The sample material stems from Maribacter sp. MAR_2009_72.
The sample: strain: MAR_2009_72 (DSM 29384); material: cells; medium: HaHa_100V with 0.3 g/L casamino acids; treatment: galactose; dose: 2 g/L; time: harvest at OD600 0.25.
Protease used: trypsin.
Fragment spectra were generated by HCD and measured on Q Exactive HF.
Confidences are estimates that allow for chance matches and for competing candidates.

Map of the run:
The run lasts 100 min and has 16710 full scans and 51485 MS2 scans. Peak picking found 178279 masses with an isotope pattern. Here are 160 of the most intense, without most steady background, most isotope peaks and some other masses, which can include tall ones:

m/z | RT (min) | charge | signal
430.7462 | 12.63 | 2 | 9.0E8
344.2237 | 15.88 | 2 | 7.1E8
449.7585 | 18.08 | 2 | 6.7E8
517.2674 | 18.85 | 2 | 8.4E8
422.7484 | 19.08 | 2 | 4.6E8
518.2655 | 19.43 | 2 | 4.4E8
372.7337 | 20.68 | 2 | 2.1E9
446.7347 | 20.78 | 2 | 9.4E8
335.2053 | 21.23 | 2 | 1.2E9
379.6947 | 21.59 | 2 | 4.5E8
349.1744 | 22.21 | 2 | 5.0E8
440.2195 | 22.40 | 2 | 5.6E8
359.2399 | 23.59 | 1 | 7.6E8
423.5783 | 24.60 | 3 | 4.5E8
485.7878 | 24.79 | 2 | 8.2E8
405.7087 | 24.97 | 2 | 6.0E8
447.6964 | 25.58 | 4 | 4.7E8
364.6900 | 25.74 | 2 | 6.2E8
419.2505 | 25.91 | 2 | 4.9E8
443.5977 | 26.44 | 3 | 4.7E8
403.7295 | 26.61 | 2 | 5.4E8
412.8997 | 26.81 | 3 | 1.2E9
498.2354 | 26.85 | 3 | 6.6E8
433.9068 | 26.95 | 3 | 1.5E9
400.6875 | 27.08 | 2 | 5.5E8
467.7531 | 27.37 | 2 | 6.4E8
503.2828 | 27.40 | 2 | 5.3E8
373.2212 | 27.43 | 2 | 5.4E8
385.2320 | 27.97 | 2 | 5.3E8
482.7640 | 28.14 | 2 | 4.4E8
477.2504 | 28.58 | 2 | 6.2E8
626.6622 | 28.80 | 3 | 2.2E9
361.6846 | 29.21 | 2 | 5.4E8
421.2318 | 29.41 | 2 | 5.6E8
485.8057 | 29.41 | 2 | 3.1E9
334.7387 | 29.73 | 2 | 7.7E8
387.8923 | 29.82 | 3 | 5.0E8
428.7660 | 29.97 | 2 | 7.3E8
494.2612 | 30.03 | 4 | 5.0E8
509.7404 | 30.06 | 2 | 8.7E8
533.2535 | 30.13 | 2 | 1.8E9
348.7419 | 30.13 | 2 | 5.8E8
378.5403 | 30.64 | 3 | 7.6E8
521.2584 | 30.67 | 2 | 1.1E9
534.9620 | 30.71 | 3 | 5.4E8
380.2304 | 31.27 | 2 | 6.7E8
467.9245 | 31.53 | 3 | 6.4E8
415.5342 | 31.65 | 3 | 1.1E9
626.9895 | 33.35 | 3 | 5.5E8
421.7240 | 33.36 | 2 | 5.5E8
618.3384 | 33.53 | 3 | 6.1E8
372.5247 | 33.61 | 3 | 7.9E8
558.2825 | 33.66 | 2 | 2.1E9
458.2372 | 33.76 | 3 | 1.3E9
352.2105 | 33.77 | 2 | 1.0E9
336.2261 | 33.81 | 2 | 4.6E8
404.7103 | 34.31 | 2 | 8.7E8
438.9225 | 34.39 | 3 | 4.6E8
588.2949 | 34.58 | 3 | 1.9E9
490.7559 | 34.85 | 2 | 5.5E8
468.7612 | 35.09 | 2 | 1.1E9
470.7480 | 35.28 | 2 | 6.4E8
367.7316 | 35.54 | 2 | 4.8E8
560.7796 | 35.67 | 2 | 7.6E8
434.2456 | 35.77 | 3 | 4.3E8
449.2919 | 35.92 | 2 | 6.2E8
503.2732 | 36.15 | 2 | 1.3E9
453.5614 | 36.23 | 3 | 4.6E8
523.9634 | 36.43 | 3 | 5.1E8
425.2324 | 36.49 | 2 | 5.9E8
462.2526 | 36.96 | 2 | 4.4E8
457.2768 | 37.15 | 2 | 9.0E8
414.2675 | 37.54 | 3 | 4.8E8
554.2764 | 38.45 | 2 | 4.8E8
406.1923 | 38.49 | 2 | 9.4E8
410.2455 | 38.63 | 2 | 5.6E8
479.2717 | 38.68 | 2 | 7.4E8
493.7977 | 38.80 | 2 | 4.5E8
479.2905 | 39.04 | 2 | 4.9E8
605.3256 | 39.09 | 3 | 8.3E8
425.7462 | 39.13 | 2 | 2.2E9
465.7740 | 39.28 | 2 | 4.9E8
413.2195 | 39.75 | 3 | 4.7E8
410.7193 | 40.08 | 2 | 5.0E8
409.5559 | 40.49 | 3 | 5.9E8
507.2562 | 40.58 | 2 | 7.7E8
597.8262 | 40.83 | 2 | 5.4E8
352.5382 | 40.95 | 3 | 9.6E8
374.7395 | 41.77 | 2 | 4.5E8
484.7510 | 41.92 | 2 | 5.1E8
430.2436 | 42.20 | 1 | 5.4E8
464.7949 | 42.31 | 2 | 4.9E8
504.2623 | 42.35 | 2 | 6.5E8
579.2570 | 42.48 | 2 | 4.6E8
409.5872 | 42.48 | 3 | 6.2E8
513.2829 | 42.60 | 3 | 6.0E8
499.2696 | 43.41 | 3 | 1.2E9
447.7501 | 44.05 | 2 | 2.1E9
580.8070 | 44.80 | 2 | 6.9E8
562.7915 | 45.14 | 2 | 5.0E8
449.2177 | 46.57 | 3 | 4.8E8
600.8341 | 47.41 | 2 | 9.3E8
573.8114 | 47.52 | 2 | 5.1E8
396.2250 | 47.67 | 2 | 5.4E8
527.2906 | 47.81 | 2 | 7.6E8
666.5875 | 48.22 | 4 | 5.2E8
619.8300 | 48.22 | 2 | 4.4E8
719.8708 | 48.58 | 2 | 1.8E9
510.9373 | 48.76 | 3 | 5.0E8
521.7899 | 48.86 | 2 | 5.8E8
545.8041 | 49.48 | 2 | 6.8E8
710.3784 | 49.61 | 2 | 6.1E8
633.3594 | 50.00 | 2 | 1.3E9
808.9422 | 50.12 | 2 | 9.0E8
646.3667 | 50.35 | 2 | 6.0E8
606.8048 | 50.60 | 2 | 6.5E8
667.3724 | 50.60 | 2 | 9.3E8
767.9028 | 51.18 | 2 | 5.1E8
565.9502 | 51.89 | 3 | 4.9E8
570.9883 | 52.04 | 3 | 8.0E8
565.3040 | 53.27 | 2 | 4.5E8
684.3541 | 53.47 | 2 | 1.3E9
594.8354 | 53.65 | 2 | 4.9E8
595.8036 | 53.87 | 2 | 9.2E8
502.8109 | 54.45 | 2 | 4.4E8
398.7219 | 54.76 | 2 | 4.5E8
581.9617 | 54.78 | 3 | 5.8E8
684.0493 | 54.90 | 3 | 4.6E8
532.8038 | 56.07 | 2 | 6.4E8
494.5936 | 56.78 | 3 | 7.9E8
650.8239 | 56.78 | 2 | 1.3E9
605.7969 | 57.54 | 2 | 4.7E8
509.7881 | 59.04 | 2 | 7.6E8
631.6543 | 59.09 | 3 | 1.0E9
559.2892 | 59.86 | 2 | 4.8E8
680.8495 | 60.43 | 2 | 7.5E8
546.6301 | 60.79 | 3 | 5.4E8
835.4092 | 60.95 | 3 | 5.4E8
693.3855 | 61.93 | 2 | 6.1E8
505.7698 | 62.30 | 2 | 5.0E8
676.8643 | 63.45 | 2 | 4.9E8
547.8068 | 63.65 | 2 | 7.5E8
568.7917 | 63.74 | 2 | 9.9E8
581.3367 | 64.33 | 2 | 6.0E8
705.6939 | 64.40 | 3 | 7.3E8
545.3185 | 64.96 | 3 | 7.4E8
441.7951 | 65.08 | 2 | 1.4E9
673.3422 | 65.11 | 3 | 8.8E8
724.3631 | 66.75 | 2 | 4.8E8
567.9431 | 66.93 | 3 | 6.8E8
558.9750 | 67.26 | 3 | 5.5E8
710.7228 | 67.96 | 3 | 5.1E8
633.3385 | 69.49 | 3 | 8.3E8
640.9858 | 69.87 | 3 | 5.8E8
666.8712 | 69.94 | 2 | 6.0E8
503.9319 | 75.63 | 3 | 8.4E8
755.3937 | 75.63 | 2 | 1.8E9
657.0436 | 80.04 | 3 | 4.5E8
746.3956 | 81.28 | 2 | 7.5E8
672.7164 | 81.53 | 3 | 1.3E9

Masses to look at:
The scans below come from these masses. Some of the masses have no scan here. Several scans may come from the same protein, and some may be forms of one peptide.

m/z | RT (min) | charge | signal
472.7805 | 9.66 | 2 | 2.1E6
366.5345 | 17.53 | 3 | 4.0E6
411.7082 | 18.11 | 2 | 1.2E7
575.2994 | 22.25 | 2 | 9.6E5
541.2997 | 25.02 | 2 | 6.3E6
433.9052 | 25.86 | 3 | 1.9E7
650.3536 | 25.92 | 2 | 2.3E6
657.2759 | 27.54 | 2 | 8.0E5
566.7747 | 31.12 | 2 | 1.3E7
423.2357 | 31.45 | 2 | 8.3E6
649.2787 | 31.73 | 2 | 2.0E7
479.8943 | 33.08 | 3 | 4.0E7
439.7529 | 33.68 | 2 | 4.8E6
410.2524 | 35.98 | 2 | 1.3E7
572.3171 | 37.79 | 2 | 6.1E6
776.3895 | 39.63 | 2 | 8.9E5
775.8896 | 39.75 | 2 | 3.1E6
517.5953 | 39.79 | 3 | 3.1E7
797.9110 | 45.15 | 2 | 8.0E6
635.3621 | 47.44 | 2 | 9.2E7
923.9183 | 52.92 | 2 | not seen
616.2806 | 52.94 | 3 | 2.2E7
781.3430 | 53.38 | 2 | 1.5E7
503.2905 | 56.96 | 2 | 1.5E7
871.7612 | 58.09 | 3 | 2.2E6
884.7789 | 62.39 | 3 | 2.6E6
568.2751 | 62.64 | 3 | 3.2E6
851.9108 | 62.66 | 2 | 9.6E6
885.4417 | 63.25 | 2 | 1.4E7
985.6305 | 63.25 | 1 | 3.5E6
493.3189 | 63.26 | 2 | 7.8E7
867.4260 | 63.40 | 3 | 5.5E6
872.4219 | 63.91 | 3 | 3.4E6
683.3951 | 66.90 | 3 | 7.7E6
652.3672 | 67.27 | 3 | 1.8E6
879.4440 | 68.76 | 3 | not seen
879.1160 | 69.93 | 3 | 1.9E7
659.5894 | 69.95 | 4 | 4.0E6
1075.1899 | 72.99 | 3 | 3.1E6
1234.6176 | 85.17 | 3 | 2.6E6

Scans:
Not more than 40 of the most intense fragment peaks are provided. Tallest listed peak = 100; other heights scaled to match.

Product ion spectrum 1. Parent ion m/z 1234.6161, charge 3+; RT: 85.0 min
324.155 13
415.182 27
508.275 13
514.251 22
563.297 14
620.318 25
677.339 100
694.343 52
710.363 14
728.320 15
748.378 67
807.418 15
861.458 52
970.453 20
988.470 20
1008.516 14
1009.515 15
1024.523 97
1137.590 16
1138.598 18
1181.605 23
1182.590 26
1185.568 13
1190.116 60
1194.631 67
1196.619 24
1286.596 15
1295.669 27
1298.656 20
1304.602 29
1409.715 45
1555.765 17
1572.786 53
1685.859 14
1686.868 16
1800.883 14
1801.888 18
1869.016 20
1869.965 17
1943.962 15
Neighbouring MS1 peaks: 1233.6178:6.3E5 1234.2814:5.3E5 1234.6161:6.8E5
Top candidate: no peptide assigned

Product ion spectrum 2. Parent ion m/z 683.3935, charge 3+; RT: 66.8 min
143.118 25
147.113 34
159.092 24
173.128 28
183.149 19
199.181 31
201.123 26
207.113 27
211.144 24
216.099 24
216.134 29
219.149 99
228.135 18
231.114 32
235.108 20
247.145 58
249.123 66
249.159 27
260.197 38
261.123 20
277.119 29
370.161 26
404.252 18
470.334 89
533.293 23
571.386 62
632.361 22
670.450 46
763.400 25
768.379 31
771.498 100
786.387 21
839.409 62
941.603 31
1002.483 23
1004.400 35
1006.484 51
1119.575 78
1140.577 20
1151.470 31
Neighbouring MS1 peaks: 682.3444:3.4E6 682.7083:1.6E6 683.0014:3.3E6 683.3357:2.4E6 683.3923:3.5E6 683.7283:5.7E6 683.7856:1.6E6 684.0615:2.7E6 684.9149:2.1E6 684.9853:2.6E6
Top candidate: EFLSKPYLEGLTVTPIIK (90%)
Labelled peaks: 147.11 y1, 249.12 a2, 260.20 y2, 277.12 b2, 470.33 y4, 571.39 y5, 670.45 y6, 771.50 y7, 941.60 y9

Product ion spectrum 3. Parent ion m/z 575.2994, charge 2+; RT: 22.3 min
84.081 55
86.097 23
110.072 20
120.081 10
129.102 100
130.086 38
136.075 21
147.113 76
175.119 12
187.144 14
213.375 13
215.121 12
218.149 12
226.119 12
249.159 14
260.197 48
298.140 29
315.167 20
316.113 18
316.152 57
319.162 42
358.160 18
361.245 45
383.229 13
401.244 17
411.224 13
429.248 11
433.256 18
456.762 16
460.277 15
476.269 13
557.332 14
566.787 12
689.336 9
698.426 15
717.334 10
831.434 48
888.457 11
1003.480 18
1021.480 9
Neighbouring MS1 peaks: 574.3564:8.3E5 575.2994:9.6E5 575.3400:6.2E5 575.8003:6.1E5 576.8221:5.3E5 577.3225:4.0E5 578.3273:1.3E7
Top candidate: YLRPSVDGDK (90%)
Labelled peaks: 84.08 K-NH3 immonium, 86.10 L/I immonium, 129.10 y1-H2O, 130.09 y1-NH3, 136.08 Y immonium, 147.11 y1, 249.16 a2, 319.16 y3, 433.26 b3, 566.79 p-NH3²⁺, 717.33 y7, 831.43 b7, 888.46 b8, 1003.48 b9

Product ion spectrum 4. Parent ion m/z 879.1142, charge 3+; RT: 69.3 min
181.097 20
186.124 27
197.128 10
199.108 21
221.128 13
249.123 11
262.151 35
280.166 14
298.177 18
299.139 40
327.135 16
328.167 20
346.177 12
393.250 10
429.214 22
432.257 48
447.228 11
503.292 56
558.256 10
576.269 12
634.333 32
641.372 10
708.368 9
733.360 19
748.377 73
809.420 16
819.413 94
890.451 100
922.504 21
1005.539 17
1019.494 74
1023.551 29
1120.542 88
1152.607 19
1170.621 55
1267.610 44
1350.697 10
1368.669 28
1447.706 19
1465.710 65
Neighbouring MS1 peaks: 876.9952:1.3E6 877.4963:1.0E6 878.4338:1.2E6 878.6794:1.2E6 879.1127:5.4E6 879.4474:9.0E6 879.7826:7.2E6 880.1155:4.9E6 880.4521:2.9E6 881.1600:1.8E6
Top candidate: YYGKPVTITFPTFTEAANMAGISR (99%)
Labelled peaks: 181.10 int PT-H2O, 186.12 int GK, 197.13 int PV, 199.11 int PT, 221.13 int TF-CO, 249.12 int TF, 262.15 y2, 280.17 int PVT-H2O, 298.18 int PVT, 299.14 a2, 327.14 b2, 346.18 b6-NH3²⁺, 432.26 y4, 503.29 y5, 576.27 int PTFTE, 634.33 y6, 708.37 b6, 733.36 y14²⁺, 748.38 y7, 809.42 b7, 819.41 y8, 890.45 y9, 922.50 b8, 1005.54 b9-H2O, 1019.49 y10, 1023.55 b9, 1120.54 y11, 1152.61 b10-H2O, 1170.62 b10, 1267.61 y12, 1350.70 b12-H2O, 1368.67 y13, 1447.71 y14-H2O, 1465.71 y14

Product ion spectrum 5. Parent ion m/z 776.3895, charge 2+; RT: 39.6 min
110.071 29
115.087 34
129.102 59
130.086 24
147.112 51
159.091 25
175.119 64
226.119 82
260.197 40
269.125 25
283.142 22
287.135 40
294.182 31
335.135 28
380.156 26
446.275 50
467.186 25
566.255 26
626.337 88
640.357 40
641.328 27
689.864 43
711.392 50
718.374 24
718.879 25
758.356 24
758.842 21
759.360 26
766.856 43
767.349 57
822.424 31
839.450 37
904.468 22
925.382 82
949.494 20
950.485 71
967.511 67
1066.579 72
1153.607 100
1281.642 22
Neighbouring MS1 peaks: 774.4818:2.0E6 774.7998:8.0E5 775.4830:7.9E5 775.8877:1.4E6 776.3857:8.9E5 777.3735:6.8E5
Top candidate: DGPQSVQQAGHWLK picked at isotope +1 (99%)
Labelled peaks: 110.07 H immonium, 129.10 y1-H2O, 130.09 y1-NH3, 147.11 y1, 159.09 W immonium, 226.12 int PQ, 260.20 y2, 283.14 int GPQ, 380.16 b4-H2O, 446.28 y3, 467.19 b5-H2O, 566.26 b6-H2O, 640.36 y5, 689.86 y12²⁺, 711.39 y6, 718.37 y13²⁺, 718.88 y13²⁺ 13C, 822.42 y7-NH3, 839.45 y7, 950.49 y8-NH3, 967.51 y8, 1066.58 y9, 1153.61 y10

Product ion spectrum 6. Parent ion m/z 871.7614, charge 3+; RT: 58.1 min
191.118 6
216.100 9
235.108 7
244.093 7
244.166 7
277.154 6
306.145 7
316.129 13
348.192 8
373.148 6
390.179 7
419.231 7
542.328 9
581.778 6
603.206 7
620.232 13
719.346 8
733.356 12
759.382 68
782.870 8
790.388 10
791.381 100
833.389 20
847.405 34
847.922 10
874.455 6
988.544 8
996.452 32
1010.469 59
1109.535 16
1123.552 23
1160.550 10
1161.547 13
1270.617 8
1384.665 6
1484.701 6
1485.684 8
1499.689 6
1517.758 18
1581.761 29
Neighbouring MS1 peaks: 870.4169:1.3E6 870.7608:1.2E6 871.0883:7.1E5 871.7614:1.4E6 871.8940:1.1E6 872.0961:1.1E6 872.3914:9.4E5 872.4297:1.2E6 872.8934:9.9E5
Top candidate: WEGQAAYIIPPIQNFHNGPTGM[Oxidation]R (60%)
Labelled peaks: 306.15 int AAY, 316.13 b2, 348.19 int AYI, 373.15 b3, 390.18 int QNF, 419.23 int AAYI, 759.38 y14-CH4SO²⁺, 782.87 y14-NH3²⁺, 791.38 y14²⁺, 847.92 y15²⁺, 1109.54 b20-NH3²⁺, 1484.70 y13, 1517.76 y14-CH4SO, 1581.76 y14

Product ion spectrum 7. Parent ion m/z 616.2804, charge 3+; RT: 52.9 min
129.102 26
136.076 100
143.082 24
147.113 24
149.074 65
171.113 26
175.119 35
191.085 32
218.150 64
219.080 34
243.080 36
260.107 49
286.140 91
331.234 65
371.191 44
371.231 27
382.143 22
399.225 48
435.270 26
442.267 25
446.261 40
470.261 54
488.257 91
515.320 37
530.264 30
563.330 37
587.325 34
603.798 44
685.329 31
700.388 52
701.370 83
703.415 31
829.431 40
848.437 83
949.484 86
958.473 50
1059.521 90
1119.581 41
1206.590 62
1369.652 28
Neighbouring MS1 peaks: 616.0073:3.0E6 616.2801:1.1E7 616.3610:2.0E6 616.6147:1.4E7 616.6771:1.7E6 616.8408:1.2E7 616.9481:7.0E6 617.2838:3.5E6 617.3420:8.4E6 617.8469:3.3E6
Top candidate: MQSMYFTEEHQLFR (99%)
Labelled peaks: 136.08 Y immonium, 175.12 y1, 243.08 b2-NH3, 260.11 b2, 382.14 int SMY, 435.27 y3, 530.26 y8²⁺, 563.33 y4, 603.80 y9²⁺, 685.33 y10²⁺, 700.39 y5, 829.43 y6, 958.47 y7, 1059.52 y8, 1206.59 y9, 1369.65 y10
Likely co-fragmented peptide: IGLTFNVGANAR, 2+, precursor 616.84. Ions: 171.11 b2, 488.26 y5, 587.33 y6, 701.37 y7, 848.44 y8, 949.48 y9

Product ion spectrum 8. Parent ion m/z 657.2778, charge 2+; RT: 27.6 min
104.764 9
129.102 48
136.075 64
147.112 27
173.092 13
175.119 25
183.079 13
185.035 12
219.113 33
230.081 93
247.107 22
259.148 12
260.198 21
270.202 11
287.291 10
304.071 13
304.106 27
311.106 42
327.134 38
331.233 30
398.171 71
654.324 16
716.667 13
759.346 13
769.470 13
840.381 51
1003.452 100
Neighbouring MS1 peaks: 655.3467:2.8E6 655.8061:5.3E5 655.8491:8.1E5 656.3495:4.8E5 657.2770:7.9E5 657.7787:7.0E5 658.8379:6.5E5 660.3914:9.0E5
Top candidate: YM[Oxidation]YGETQSYR (90%)
Labelled peaks: 136.08 Y immonium, 175.12 y1, 247.11 b2-CH4SO, 311.11 b2, 654.32 y5, 840.38 y7, 1003.45 y8

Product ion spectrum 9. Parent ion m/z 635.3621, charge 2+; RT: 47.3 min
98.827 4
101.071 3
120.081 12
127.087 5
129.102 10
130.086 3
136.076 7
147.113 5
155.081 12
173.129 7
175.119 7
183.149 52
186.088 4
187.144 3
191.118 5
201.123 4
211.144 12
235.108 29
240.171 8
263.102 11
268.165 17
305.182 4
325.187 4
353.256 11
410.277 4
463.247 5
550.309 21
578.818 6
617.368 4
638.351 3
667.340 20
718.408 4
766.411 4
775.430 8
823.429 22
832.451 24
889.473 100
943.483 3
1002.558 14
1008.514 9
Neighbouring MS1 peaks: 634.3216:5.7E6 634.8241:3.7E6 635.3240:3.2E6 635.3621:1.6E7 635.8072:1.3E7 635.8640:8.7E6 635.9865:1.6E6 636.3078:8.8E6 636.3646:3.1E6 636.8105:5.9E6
Top candidate: LGPIGGGTSEILR (99%)
Labelled peaks: 127.09 int GP-CO, 155.08 int GP, 175.12 y1, 183.15 int PI-CO, 211.14 int PI, 240.17 a3, 268.17 b3, 325.19 int GPIG, 550.31 y11²⁺, 578.82 y12²⁺, 718.41 y6, 775.43 y7, 832.45 y8, 889.47 y9, 1002.56 y10
Likely co-fragmented peptide: DFGQGVGFGTSAK, 2+, precursor 635.81. Ions: 147.11 y1, 263.10 b2, 305.18 y3, 463.25 y5, 667.34 y7, 766.41 y8, 823.43 y9, 1008.51 y11

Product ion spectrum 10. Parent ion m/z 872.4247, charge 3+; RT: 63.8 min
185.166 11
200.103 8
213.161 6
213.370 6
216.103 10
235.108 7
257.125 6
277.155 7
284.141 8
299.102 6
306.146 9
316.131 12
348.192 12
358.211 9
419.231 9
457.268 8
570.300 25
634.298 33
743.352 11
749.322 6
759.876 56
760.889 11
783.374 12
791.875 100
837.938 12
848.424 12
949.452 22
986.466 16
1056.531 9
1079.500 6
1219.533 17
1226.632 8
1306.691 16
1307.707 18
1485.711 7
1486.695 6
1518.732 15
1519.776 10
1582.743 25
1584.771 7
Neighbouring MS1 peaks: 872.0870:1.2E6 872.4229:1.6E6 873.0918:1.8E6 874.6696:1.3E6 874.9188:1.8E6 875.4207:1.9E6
Top candidate: WEGQAAYIIPPIQNFHN[Deamidated]GPTGM[Oxidation]R picked at isotope +1 (45%)
Labelled peaks: 257.13 int GQA, 306.15 int AAY, 316.13 b2, 348.19 int AYI, 419.23 int AAYI, 570.30 y6-CH4SO, 634.30 y6, 743.35 y13²⁺, 749.32 y7, 759.88 y14-CH4SO²⁺, 783.37 y14-NH3²⁺, 791.88 y14²⁺, 848.42 y15²⁺, 1226.63 b11, 1485.71 y13, 1582.74 y14

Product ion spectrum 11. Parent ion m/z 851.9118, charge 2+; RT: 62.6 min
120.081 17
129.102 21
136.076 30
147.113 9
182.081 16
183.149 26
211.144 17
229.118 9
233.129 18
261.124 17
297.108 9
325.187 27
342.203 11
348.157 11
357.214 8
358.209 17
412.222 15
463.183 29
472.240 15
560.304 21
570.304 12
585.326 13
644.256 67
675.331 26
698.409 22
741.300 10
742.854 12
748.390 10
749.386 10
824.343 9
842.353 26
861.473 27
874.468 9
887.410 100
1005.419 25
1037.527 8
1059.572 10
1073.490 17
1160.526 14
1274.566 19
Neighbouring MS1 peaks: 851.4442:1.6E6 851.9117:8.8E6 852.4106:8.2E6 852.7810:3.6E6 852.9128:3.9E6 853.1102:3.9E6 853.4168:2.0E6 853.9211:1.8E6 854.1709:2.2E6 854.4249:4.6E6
Top candidate: LDKDLLYPTPYSDY (99%)
Labelled peaks: 136.08 Y immonium, 182.08 y1, 229.12 b2, 297.11 y2, 342.20 int DLL, 348.16 int PYS, 357.21 b3, 463.18 int PYSD, 472.24 b4, 570.30 b10-NH3²⁺, 585.33 b5, 644.26 y5, 698.41 b6, 824.34 y7-H2O, 842.35 y7, 861.47 b7, 1005.42 y8, 1059.57 b9

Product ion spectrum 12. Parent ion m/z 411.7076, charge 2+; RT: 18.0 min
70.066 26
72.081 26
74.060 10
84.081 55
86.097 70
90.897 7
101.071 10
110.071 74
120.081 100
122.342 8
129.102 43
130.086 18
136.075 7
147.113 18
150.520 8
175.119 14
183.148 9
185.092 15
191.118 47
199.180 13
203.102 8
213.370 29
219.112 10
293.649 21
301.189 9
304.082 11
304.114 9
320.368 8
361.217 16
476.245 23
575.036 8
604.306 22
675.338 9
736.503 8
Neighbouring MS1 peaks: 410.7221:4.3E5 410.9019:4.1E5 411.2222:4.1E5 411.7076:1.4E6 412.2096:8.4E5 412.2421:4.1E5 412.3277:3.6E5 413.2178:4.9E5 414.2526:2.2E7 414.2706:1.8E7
Top candidate: FAQDVSR (99%)
Labelled peaks: 72.08 V immonium, 101.07 Q immonium, 120.08 F immonium, 175.12 y1, 191.12 a2, 219.11 b2, 293.65 y5-H2O²⁺, 361.22 y3, 476.25 y4, 604.31 y5, 675.34 y6

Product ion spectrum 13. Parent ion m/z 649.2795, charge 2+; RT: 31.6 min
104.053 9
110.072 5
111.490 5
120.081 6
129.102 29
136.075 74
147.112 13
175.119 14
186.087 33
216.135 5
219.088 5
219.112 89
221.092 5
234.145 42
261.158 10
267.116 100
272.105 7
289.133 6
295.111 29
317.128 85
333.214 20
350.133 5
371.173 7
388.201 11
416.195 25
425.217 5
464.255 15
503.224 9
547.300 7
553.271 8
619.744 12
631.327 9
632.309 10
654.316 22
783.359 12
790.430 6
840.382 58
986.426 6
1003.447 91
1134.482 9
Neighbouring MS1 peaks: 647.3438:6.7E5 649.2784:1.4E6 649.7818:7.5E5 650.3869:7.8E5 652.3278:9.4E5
Against scan 8, this peptide measures about 16.00 Da lighter. Shared peaks include that scan's y1, y5, y7 and y8. Shifted by that mass: that scan's b2 to 295.11.
Top candidate: YMYGETQSYR (99%)
Labelled peaks: 104.05 M immonium, 136.08 Y immonium, 175.12 y1, 221.09 int YG, 267.12 a2, 295.11 b2, 350.13 int YGE, 425.22 y3, 553.27 y4, 654.32 y5, 783.36 y6, 840.38 y7, 986.43 y8-NH3, 1003.45 y8, 1134.48 y9

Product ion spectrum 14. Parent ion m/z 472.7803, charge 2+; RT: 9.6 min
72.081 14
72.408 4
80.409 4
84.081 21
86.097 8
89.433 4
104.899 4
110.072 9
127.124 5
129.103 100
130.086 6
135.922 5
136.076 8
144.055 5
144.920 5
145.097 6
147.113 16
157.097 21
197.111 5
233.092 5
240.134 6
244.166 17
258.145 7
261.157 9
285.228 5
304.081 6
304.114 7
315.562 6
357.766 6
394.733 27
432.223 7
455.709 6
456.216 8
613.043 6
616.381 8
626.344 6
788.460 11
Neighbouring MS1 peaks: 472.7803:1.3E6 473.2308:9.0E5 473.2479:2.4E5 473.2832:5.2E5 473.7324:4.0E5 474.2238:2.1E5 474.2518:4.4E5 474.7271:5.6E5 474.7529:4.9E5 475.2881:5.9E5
Top candidate: GVTANKLNK (80%)
Labelled peaks: 72.08 V immonium, 84.08 K-NH3 immonium, 86.10 L/I immonium, 129.10 a2, 130.09 y1-NH3, 147.11 y1, 157.10 b2, 240.13 b3-H2O, 258.15 b3, 261.16 y2, 394.73 y7²⁺, 616.38 y5, 788.46 y7

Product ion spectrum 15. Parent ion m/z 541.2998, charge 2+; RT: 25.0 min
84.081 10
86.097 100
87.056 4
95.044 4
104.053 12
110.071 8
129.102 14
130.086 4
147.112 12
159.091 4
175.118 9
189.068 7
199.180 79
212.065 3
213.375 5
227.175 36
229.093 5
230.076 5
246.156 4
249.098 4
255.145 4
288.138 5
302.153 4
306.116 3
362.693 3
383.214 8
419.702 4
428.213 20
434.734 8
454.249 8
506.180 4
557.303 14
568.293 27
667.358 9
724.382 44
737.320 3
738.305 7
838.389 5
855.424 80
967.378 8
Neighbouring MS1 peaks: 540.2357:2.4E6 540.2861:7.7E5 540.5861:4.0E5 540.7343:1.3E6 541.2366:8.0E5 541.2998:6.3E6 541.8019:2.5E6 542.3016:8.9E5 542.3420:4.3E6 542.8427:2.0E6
Top candidate: LIMGVNAHAR (99%)
Labelled peaks: 86.10 L/I immonium, 87.06 N immonium, 104.05 M immonium, 110.07 H immonium, 175.12 y1, 189.07 int MG, 199.18 a2, 227.18 b2, 246.16 y2, 288.14 int MGV, 302.15 int IMG, 362.69 y7²⁺, 383.21 y3, 419.70 y8-NH3²⁺, 428.21 y8²⁺, 454.25 y4, 568.29 y5, 667.36 y6, 724.38 y7, 838.39 y8-NH3, 855.42 y8

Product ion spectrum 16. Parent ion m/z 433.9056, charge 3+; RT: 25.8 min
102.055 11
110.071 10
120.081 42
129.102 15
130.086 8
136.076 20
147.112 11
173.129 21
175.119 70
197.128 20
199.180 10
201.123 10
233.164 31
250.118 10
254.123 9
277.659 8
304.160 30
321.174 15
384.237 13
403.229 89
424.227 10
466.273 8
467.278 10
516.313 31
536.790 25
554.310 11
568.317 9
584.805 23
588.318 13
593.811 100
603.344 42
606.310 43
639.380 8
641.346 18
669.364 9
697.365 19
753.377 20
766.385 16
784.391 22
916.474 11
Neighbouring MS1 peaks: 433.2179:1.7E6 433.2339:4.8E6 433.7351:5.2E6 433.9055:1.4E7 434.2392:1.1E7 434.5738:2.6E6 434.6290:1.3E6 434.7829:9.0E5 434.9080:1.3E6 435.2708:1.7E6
Top candidate: LNRPSESLVER (99%)
Labelled peaks: 102.06 E immonium, 173.13 int SL-CO, 175.12 y1, 201.12 int SL, 304.16 y2, 384.24 b3, 403.23 y3, 516.31 y4, 536.79 y9²⁺, 568.32 b5, 584.81 y10-H2O²⁺, 593.81 y10²⁺, 603.34 y5, 669.36 a6, 697.37 b6, 766.39 b7-H2O, 784.39 b7, 916.47 y8

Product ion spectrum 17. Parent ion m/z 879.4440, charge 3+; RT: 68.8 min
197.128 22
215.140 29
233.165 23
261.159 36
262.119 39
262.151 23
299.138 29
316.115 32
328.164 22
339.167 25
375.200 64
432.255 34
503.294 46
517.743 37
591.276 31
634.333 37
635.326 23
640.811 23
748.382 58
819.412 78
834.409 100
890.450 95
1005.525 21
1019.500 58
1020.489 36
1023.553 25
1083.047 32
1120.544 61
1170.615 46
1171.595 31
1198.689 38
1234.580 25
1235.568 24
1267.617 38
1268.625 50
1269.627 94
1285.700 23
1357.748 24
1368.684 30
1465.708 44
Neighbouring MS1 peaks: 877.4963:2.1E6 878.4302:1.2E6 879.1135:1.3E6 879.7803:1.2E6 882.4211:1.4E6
Top candidate: YYGKPVTITFPTFTEAANMAGISR picked at isotope +1 (99%)
Labelled peaks: 197.13 int PV, 215.14 int TI, 262.15 y2, 299.14 a2, 432.26 y4, 503.29 y5, 634.33 y6, 748.38 y7, 819.41 y8, 890.45 y9, 1005.53 b9-H2O, 1019.50 y10, 1023.55 b9, 1120.54 y11, 1170.62 b10, 1267.62 y12, 1268.63 y12 13C, 1368.68 y13, 1465.71 y14

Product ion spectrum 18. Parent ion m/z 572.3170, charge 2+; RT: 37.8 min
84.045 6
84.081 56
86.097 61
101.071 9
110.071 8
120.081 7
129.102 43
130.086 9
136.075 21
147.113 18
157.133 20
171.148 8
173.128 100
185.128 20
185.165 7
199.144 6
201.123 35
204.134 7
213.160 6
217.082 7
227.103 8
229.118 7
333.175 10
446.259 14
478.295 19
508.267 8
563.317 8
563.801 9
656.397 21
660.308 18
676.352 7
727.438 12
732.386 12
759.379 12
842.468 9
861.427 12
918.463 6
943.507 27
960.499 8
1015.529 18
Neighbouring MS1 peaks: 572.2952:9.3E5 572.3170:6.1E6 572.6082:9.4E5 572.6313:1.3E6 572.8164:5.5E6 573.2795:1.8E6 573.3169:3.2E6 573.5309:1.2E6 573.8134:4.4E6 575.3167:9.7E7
Top candidate: TVTDAPLIEGK (99%)
Labelled peaks: 84.05 E-H2O immonium, 84.08 K-NH3 immonium, 86.10 L/I immonium, 129.10 y1-H2O, 130.09 y1-NH3, 147.11 y1, 173.13 a2, 201.12 b2, 204.13 y2, 217.08 int TD, 333.18 y3, 446.26 y4, 563.32 p-H2O²⁺, 563.80 p-NH3²⁺, 656.40 y6, 727.44 y7, 842.47 y8, 943.51 y9

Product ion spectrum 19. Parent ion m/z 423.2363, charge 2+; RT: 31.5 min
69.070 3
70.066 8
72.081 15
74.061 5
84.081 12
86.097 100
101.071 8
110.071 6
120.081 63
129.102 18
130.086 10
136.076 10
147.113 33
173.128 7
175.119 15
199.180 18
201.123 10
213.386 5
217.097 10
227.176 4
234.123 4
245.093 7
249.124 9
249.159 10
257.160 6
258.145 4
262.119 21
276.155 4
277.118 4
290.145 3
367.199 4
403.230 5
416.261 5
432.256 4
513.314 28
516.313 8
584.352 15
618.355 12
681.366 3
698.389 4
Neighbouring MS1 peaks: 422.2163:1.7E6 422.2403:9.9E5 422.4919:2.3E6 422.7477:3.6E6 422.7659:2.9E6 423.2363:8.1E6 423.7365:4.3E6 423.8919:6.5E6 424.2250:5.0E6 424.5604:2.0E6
Top candidate: FNAPQIR (99%)
Labelled peaks: 70.07 P immonium, 86.10 L/I immonium, 101.07 Q immonium, 120.08 F immonium, 175.12 y1, 234.12 a2, 245.09 b2-NH3, 257.16 y4²⁺, 262.12 b2, 416.26 y3, 513.31 y4, 584.35 y5, 681.37 y6-NH3, 698.39 y6

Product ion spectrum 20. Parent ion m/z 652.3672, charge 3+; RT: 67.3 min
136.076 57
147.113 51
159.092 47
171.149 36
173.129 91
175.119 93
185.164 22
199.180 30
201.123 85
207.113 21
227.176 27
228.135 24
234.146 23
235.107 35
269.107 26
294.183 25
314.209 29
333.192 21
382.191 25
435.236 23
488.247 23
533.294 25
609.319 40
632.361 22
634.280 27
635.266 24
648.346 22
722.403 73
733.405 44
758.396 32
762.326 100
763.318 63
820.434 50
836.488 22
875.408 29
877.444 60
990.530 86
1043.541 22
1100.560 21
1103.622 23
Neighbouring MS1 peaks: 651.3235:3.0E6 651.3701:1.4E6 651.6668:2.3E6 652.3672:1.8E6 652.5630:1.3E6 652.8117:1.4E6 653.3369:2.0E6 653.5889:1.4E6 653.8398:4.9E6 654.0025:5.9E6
Top candidate: SIKPYVQFGISPFGVWK picked at isotope +2 (85%)
Labelled peaks: 136.08 Y immonium, 147.11 y1, 159.09 W immonium, 173.13 a2, 201.12 b2, 333.19 y2, 488.25 int PYVQ, 733.41 y6, 820.43 y7

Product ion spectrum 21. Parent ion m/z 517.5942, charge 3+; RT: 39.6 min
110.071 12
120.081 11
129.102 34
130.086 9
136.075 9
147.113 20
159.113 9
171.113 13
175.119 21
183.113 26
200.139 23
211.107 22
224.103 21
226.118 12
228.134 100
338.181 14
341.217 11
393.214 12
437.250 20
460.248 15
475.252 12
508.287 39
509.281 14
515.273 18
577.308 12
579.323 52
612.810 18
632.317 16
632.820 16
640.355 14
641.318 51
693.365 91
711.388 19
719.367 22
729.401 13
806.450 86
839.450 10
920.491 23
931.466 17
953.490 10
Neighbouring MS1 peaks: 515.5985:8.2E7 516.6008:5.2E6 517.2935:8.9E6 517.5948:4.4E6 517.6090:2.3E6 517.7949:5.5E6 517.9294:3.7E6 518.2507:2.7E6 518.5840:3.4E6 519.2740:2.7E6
Top candidate: DGPQSVQQAGHWLK (90%)
Labelled peaks: 110.07 H immonium, 129.10 y1-H2O, 130.09 y1-NH3, 147.11 y1, 460.25 y12³⁺, 577.31 y10²⁺, 632.82 y11-NH3²⁺, 640.36 y5, 711.39 y6, 839.45 y7

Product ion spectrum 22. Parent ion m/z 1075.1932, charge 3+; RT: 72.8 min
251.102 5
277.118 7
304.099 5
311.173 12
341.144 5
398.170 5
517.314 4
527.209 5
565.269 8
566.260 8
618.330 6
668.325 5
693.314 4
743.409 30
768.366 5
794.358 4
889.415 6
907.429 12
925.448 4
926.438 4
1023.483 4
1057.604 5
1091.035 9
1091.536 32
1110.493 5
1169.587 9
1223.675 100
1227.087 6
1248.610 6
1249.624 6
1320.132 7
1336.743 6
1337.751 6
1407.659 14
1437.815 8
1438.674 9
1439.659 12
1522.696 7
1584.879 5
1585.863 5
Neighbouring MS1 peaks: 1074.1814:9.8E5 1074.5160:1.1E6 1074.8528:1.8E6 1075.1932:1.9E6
Top candidate: no reliable match

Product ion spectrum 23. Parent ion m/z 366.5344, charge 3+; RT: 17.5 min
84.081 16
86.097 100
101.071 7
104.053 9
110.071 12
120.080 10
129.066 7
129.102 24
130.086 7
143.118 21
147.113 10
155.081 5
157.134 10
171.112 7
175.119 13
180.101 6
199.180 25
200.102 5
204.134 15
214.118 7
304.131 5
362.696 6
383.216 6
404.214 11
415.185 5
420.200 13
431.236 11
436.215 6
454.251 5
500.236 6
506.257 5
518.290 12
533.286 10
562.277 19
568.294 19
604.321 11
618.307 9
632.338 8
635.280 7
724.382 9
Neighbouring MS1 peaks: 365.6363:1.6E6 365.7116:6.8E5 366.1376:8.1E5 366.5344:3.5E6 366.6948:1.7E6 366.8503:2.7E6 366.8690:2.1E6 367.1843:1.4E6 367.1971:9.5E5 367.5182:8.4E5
Relative to scan 15, this peptide measures about 16.00 Da heavier. Shared peaks include that scan's y1, y3, y4, y5, y7 and y7²⁺. Shifted by that mass, divided by the ion's charge: scan 15's y8²⁺ to 436.22.
Top candidate: LIM[Oxidation]GVNAHAR (99%)
Labelled peaks: 86.10 L/I immonium, 104.05 M immonium, 110.07 H immonium, 175.12 y1, 199.18 a2, 214.12 int VN, 304.13 int M[Oxidation]GV, 362.70 y7²⁺, 383.22 y3, 404.21 y8-CH4SO²⁺, 431.24 b4, 436.22 y8²⁺, 454.25 y4, 568.29 y5, 724.38 y7

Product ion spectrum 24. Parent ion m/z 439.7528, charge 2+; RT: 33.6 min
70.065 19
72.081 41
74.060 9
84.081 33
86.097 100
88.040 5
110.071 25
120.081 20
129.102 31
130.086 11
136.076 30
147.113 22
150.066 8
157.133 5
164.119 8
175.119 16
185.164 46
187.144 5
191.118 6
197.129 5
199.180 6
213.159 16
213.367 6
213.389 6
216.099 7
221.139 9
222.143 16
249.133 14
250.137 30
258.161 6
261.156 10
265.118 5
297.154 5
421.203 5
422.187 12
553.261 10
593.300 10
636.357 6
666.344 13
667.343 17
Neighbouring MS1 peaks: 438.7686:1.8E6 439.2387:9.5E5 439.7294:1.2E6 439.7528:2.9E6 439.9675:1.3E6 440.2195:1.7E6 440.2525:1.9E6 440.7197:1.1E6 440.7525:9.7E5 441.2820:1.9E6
Top candidate: VLLYEGGK (95%)
Labelled peaks: 72.08 V immonium, 84.08 K-NH3 immonium, 86.10 L/I immonium, 129.10 y1-H2O, 130.09 y1-NH3, 136.08 Y immonium, 147.11 y1, 185.16 a2, 213.16 b2, 261.16 y3, 553.26 y5, 666.34 y6

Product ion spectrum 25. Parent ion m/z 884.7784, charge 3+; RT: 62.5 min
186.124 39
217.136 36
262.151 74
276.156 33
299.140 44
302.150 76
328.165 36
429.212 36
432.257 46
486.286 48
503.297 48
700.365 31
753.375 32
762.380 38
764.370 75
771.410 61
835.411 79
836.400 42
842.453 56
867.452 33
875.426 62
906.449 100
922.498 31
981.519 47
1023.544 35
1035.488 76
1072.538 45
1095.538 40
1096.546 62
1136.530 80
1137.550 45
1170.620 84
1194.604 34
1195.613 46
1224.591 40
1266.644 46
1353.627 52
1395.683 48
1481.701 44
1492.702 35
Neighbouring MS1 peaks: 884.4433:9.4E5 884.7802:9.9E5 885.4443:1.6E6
Top candidate: YYGKPVTITFPTFTEAANM[Oxidation]AGISR picked at isotope +1 (90%)
Labelled peaks: 186.12 int GK, 262.15 y2, 299.14 a2, 432.26 y4, 503.30 y5, 764.37 y7, 771.41 y8-CH4SO, 835.41 y8, 842.45 y9-CH4SO, 906.45 y9, 922.50 b8, 1023.54 b9, 1035.49 y10, 1072.54 y11-CH4SO, 1136.53 y11, 1170.62 b10, 1195.61 b22²⁺, 1481.70 y14

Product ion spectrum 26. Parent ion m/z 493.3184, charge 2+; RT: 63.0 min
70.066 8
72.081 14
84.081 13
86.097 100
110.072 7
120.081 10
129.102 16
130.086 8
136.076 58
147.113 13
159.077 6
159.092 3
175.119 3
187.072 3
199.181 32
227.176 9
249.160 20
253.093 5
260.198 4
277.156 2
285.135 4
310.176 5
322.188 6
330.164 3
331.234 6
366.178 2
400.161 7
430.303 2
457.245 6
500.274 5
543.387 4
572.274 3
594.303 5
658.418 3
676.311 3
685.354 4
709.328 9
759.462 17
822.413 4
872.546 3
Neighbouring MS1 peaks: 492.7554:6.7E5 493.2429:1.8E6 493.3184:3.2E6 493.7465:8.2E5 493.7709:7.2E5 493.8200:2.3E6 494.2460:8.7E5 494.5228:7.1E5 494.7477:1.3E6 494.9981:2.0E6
Top candidate: LLTDLVALK (99%)
Labelled peaks: 72.08 V immonium, 84.08 K-NH3 immonium, 86.10 L/I immonium, 129.10 y1-H2O, 130.09 y1-NH3, 147.11 y1, 199.18 a2, 227.18 b2, 260.20 y2, 330.16 int LTD, 331.23 y3, 430.30 y4, 543.39 y5, 658.42 y6, 759.46 y7, 872.55 y8

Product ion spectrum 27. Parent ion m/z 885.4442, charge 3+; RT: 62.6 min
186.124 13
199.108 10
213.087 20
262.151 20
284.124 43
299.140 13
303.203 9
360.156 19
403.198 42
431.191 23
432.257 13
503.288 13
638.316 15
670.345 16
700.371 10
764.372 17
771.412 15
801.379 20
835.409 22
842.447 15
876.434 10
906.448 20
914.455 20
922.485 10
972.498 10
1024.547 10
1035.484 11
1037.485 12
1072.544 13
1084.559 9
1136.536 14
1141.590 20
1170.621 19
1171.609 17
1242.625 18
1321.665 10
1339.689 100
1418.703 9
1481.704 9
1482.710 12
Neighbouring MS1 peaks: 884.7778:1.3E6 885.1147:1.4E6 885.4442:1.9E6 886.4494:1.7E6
Top candidate: YYGKPVTITFPTFTEAANM[Oxidation]AGISR picked at isotope +3 (90%)
Labelled peaks: 262.15 y2, 299.14 a2, 432.26 y4, 503.29 y5, 700.37 y7-CH4SO, 764.37 y7, 771.41 y8-CH4SO, 835.41 y8, 842.45 y9-CH4SO, 906.45 y9, 1035.48 y10, 1072.54 y11-CH4SO, 1136.54 y11, 1170.62 b10, 1481.70 y14, 1482.71 y14 13C

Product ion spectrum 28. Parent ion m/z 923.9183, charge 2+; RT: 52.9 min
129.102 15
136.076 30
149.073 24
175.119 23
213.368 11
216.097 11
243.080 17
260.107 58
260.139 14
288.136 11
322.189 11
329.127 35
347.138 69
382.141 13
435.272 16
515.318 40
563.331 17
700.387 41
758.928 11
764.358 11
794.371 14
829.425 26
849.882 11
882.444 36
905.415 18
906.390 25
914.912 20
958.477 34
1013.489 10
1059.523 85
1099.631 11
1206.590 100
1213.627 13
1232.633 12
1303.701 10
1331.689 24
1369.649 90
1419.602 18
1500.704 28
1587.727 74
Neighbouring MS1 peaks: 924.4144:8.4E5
The same neutral mass as scan 7, in a different charge state and at about the same time. Recurring here: scan 7's y3, y4, y5, y6, y7, y8, y9 and y10.
Top candidate: MQSMYFTEEHQLFR (99%)
Labelled peaks: 136.08 Y immonium, 175.12 y1, 216.10 int QS, 243.08 b2-NH3, 260.11 b2, 322.19 y2, 329.13 b3-H2O, 347.14 b3, 382.14 int SMY, 435.27 y3, 563.33 y4, 700.39 y5, 794.37 y12²⁺, 829.43 y6, 849.88 y13-NH3²⁺, 914.91 p-H2O²⁺, 958.48 y7, 1059.52 y8, 1206.59 y9, 1369.65 y10, 1500.70 y11, 1587.73 y12

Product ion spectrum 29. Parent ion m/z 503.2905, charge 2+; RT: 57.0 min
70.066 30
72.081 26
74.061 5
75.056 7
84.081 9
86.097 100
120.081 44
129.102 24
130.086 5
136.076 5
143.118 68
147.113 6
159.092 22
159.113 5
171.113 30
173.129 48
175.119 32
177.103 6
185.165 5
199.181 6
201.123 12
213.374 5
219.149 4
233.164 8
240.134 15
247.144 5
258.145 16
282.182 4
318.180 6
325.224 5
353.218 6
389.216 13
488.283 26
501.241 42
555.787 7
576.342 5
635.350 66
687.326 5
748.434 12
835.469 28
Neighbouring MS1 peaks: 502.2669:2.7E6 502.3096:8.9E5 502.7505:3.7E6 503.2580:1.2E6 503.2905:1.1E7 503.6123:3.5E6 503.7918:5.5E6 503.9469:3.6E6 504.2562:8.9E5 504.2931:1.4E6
Top candidate: GISIFVVDR (99%)
Labelled peaks: 72.08 V immonium, 86.10 L/I immonium, 120.08 F immonium, 143.12 a2, 171.11 b2, 173.13 int IS-CO, 175.12 y1, 201.12 int IS, 219.15 int FV-CO, 240.13 b3-H2O, 247.14 int FV, 258.15 b3, 318.18 y5²⁺, 353.22 b4-H2O, 389.22 y3, 488.28 y4, 635.35 y5, 748.43 y6, 835.47 y7

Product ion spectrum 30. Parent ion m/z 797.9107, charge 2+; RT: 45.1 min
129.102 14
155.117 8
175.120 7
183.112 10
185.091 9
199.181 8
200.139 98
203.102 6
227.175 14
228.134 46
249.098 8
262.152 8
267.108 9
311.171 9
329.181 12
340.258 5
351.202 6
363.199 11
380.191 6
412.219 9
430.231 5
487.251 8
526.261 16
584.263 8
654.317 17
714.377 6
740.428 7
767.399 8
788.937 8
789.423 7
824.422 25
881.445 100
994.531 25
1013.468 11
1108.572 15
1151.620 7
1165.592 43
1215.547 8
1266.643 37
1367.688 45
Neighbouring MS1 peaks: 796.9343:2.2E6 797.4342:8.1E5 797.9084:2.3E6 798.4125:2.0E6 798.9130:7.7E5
Top candidate: NITTGNLGGLQYTSR (99%)
Labelled peaks: 175.12 y1, 185.09 int TT-H2O, 200.14 a2, 203.10 int TT, 228.13 b2, 262.15 y2, 311.17 b3-H2O, 329.18 b3, 363.20 y3, 412.22 b4-H2O, 430.23 b4, 487.25 b5, 526.26 y4, 584.26 b6-NH3, 654.32 y5, 714.38 b7, 767.40 y6, 824.42 y7, 881.45 y8, 994.53 y9, 1108.57 y10, 1165.59 y11, 1266.64 y12, 1367.69 y13

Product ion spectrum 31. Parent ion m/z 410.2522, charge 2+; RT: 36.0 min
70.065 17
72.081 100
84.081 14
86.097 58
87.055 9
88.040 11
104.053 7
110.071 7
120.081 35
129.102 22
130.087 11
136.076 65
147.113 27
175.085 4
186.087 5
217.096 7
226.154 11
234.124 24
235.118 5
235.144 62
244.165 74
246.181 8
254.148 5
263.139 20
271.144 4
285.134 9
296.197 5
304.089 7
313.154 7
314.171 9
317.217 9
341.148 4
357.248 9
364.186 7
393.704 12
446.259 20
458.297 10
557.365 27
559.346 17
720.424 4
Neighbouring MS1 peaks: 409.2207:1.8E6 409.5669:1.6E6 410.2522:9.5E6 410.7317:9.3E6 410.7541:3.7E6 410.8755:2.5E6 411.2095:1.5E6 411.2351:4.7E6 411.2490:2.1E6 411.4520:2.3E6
Top candidate: VYVTLPK (99%)
Labelled peaks: 70.07 P immonium, 72.08 V immonium, 84.08 K-NH3 immonium, 86.10 L/I immonium, 129.10 y1-H2O, 130.09 y1-NH3, 136.08 Y immonium, 147.11 y1, 226.15 y2-H2O, 235.14 a2, 244.17 y2, 263.14 b2, 357.25 y3, 364.19 int YVT, 458.30 y4, 557.37 y5, 720.42 y6

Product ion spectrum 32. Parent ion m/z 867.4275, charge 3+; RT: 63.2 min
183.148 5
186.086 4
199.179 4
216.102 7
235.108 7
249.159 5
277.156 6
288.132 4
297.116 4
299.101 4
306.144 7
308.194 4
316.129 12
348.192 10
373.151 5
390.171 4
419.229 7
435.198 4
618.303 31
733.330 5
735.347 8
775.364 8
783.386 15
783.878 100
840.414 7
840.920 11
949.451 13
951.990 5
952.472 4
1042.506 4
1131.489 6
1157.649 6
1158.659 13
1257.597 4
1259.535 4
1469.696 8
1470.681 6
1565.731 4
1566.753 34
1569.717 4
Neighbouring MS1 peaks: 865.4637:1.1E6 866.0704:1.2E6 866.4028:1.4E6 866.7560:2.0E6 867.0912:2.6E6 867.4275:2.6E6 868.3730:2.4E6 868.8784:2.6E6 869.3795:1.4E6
Top candidate: WEGQAAYIIPPIQNFHN[Deamidated]GPTGMR picked at isotope +2 (85%)
Labelled peaks: 186.09 int GQ, 235.11 int AY, 249.16 int YI-CO, 277.16 int YI, 288.13 a2, 306.14 int AAY, 316.13 b2, 348.19 int AYI, 373.15 b3, 419.23 int AAYI, 618.30 y6, 733.33 y7, 735.35 y13²⁺, 775.36 y14-NH3²⁺, 783.88 y14²⁺, 840.41 y15²⁺, 840.92 y15²⁺ 13C, 1469.70 y13, 1566.75 y14

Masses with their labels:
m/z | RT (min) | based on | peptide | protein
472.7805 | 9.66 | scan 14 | GVTANKLNK (uncertain) | Acyl-CoA dehydrogenase (A0ABY0U2H1), if the peptide is right
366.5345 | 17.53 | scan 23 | LIM[Oxidation]GVNAHAR | Acyl-CoA dehydrogenase (A0ABY0U2H1)
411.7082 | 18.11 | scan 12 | FAQDVSR | PAP2 superfamily protein (A0A1H4TXS0)
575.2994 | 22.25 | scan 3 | YLRPSVDGDK | Acyl-CoA dehydrogenase (A0ABY0U2H1)
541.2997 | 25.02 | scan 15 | LIMGVNAHAR | Acyl-CoA dehydrogenase (A0ABY0U2H1)
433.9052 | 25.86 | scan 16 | LNRPSESLVER | -
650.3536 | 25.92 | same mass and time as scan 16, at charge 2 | LNRPSESLVER | -
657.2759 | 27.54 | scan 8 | YM[Oxidation]YGETQSYR | -
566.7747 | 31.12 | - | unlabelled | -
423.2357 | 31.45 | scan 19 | FNAPQIR | Succinylglutamate desuccinylase/Aspartoacylase catalytic domain-containing protein (A0ABY0UGV3)
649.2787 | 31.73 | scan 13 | YMYGETQSYR | -
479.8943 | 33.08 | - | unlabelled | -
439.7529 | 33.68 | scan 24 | VLLYEGGK | Succinylglutamate desuccinylase/Aspartoacylase catalytic domain-containing protein (A0ABY0UGV3)
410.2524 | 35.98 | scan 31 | VYVTLPK | -
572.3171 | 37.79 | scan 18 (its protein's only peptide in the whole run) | TVTDAPLIEGK | Uncharacterized conserved protein (A0A1H4L6A1) (rests on one peptide)
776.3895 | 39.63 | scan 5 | DGPQSVQQAGHWLK picked at isotope +1 | PAP2 superfamily protein (A0A1H4TXS0)
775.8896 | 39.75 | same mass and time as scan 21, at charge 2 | DGPQSVQQAGHWLK | PAP2 superfamily protein (A0A1H4TXS0)
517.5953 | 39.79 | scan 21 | DGPQSVQQAGHWLK | PAP2 superfamily protein (A0A1H4TXS0)
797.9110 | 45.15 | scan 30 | NITTGNLGGLQYTSR | -
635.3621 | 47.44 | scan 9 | LGPIGGGTSEILR | Acyl-CoA dehydrogenase (A0ABY0U2H1)
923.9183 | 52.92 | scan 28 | MQSMYFTEEHQLFR | Acyl-CoA dehydrogenase (A0ABY0U2H1)
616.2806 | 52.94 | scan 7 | MQSMYFTEEHQLFR | Acyl-CoA dehydrogenase (A0ABY0U2H1)
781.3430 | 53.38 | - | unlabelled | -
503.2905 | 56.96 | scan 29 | GISIFVVDR | a variant or close relative of Acyl-CoA dehydrogenase (A0ABY0U2H1)
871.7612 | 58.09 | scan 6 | WEGQAAYIIPPIQNFHNGPTGM[Oxidation]R (uncertain) | -
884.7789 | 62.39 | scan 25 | YYGKPVTITFPTFTEAANM[Oxidation]AGISR picked at isotope +1 | PAP2 superfamily protein (A0A1H4TXS0)
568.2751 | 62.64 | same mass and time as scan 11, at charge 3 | LDKDLLYPTPYSDY | -
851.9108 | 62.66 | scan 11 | LDKDLLYPTPYSDY | -
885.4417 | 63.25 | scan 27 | YYGKPVTITFPTFTEAANM[Oxidation]AGISR picked at isotope +3 | PAP2 superfamily protein (A0A1H4TXS0)
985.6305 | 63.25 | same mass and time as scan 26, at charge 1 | LLTDLVALK | -
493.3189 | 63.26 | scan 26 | LLTDLVALK | -
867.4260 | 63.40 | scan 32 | WEGQAAYIIPPIQNFHN[Deamidated]GPTGMR picked at isotope +2 | -
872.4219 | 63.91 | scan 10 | WEGQAAYIIPPIQNFHN[Deamidated]GPTGM[Oxidation]R picked at isotope +1 (only a guess) | -
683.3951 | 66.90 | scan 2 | EFLSKPYLEGLTVTPIIK | -
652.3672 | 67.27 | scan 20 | SIKPYVQFGISPFGVWK picked at isotope +2 | -
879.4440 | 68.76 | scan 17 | YYGKPVTITFPTFTEAANMAGISR picked at isotope +1 | PAP2 superfamily protein (A0A1H4TXS0)
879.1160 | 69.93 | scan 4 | YYGKPVTITFPTFTEAANMAGISR | PAP2 superfamily protein (A0A1H4TXS0)
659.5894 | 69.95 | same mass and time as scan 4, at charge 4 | YYGKPVTITFPTFTEAANMAGISR | PAP2 superfamily protein (A0A1H4TXS0)
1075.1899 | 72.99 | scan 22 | unlabelled | -
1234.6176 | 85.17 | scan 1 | unlabelled | -

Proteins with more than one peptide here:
- Scans 3, 7, 9, 15, 23, 28 and 29: 5 peptides of Acyl-CoA dehydrogenase (SAMN05192545_0500, A0ABY0U2H1, Maribacter dokdonensis) or of its close relatives. Scan 14 may belong here too.
- Scans 4, 5, 12, 17, 21, 25 and 27: 3 peptides of PAP2 superfamily protein (SAMN05192540_3613, A0A1H4TXS0, Maribacter dokdonensis). These scans cover residues 278-298 and 426-449 of its 484 residues.
- Scans 19 and 24: 2 peptides of Succinylglutamate desuccinylase/Aspartoacylase catalytic domain-containing protein (SAMN05192545_1809, A0ABY0UGV3, Maribacter dokdonensis). These scans cover residues 149-155 and 196-203 of its 323 residues.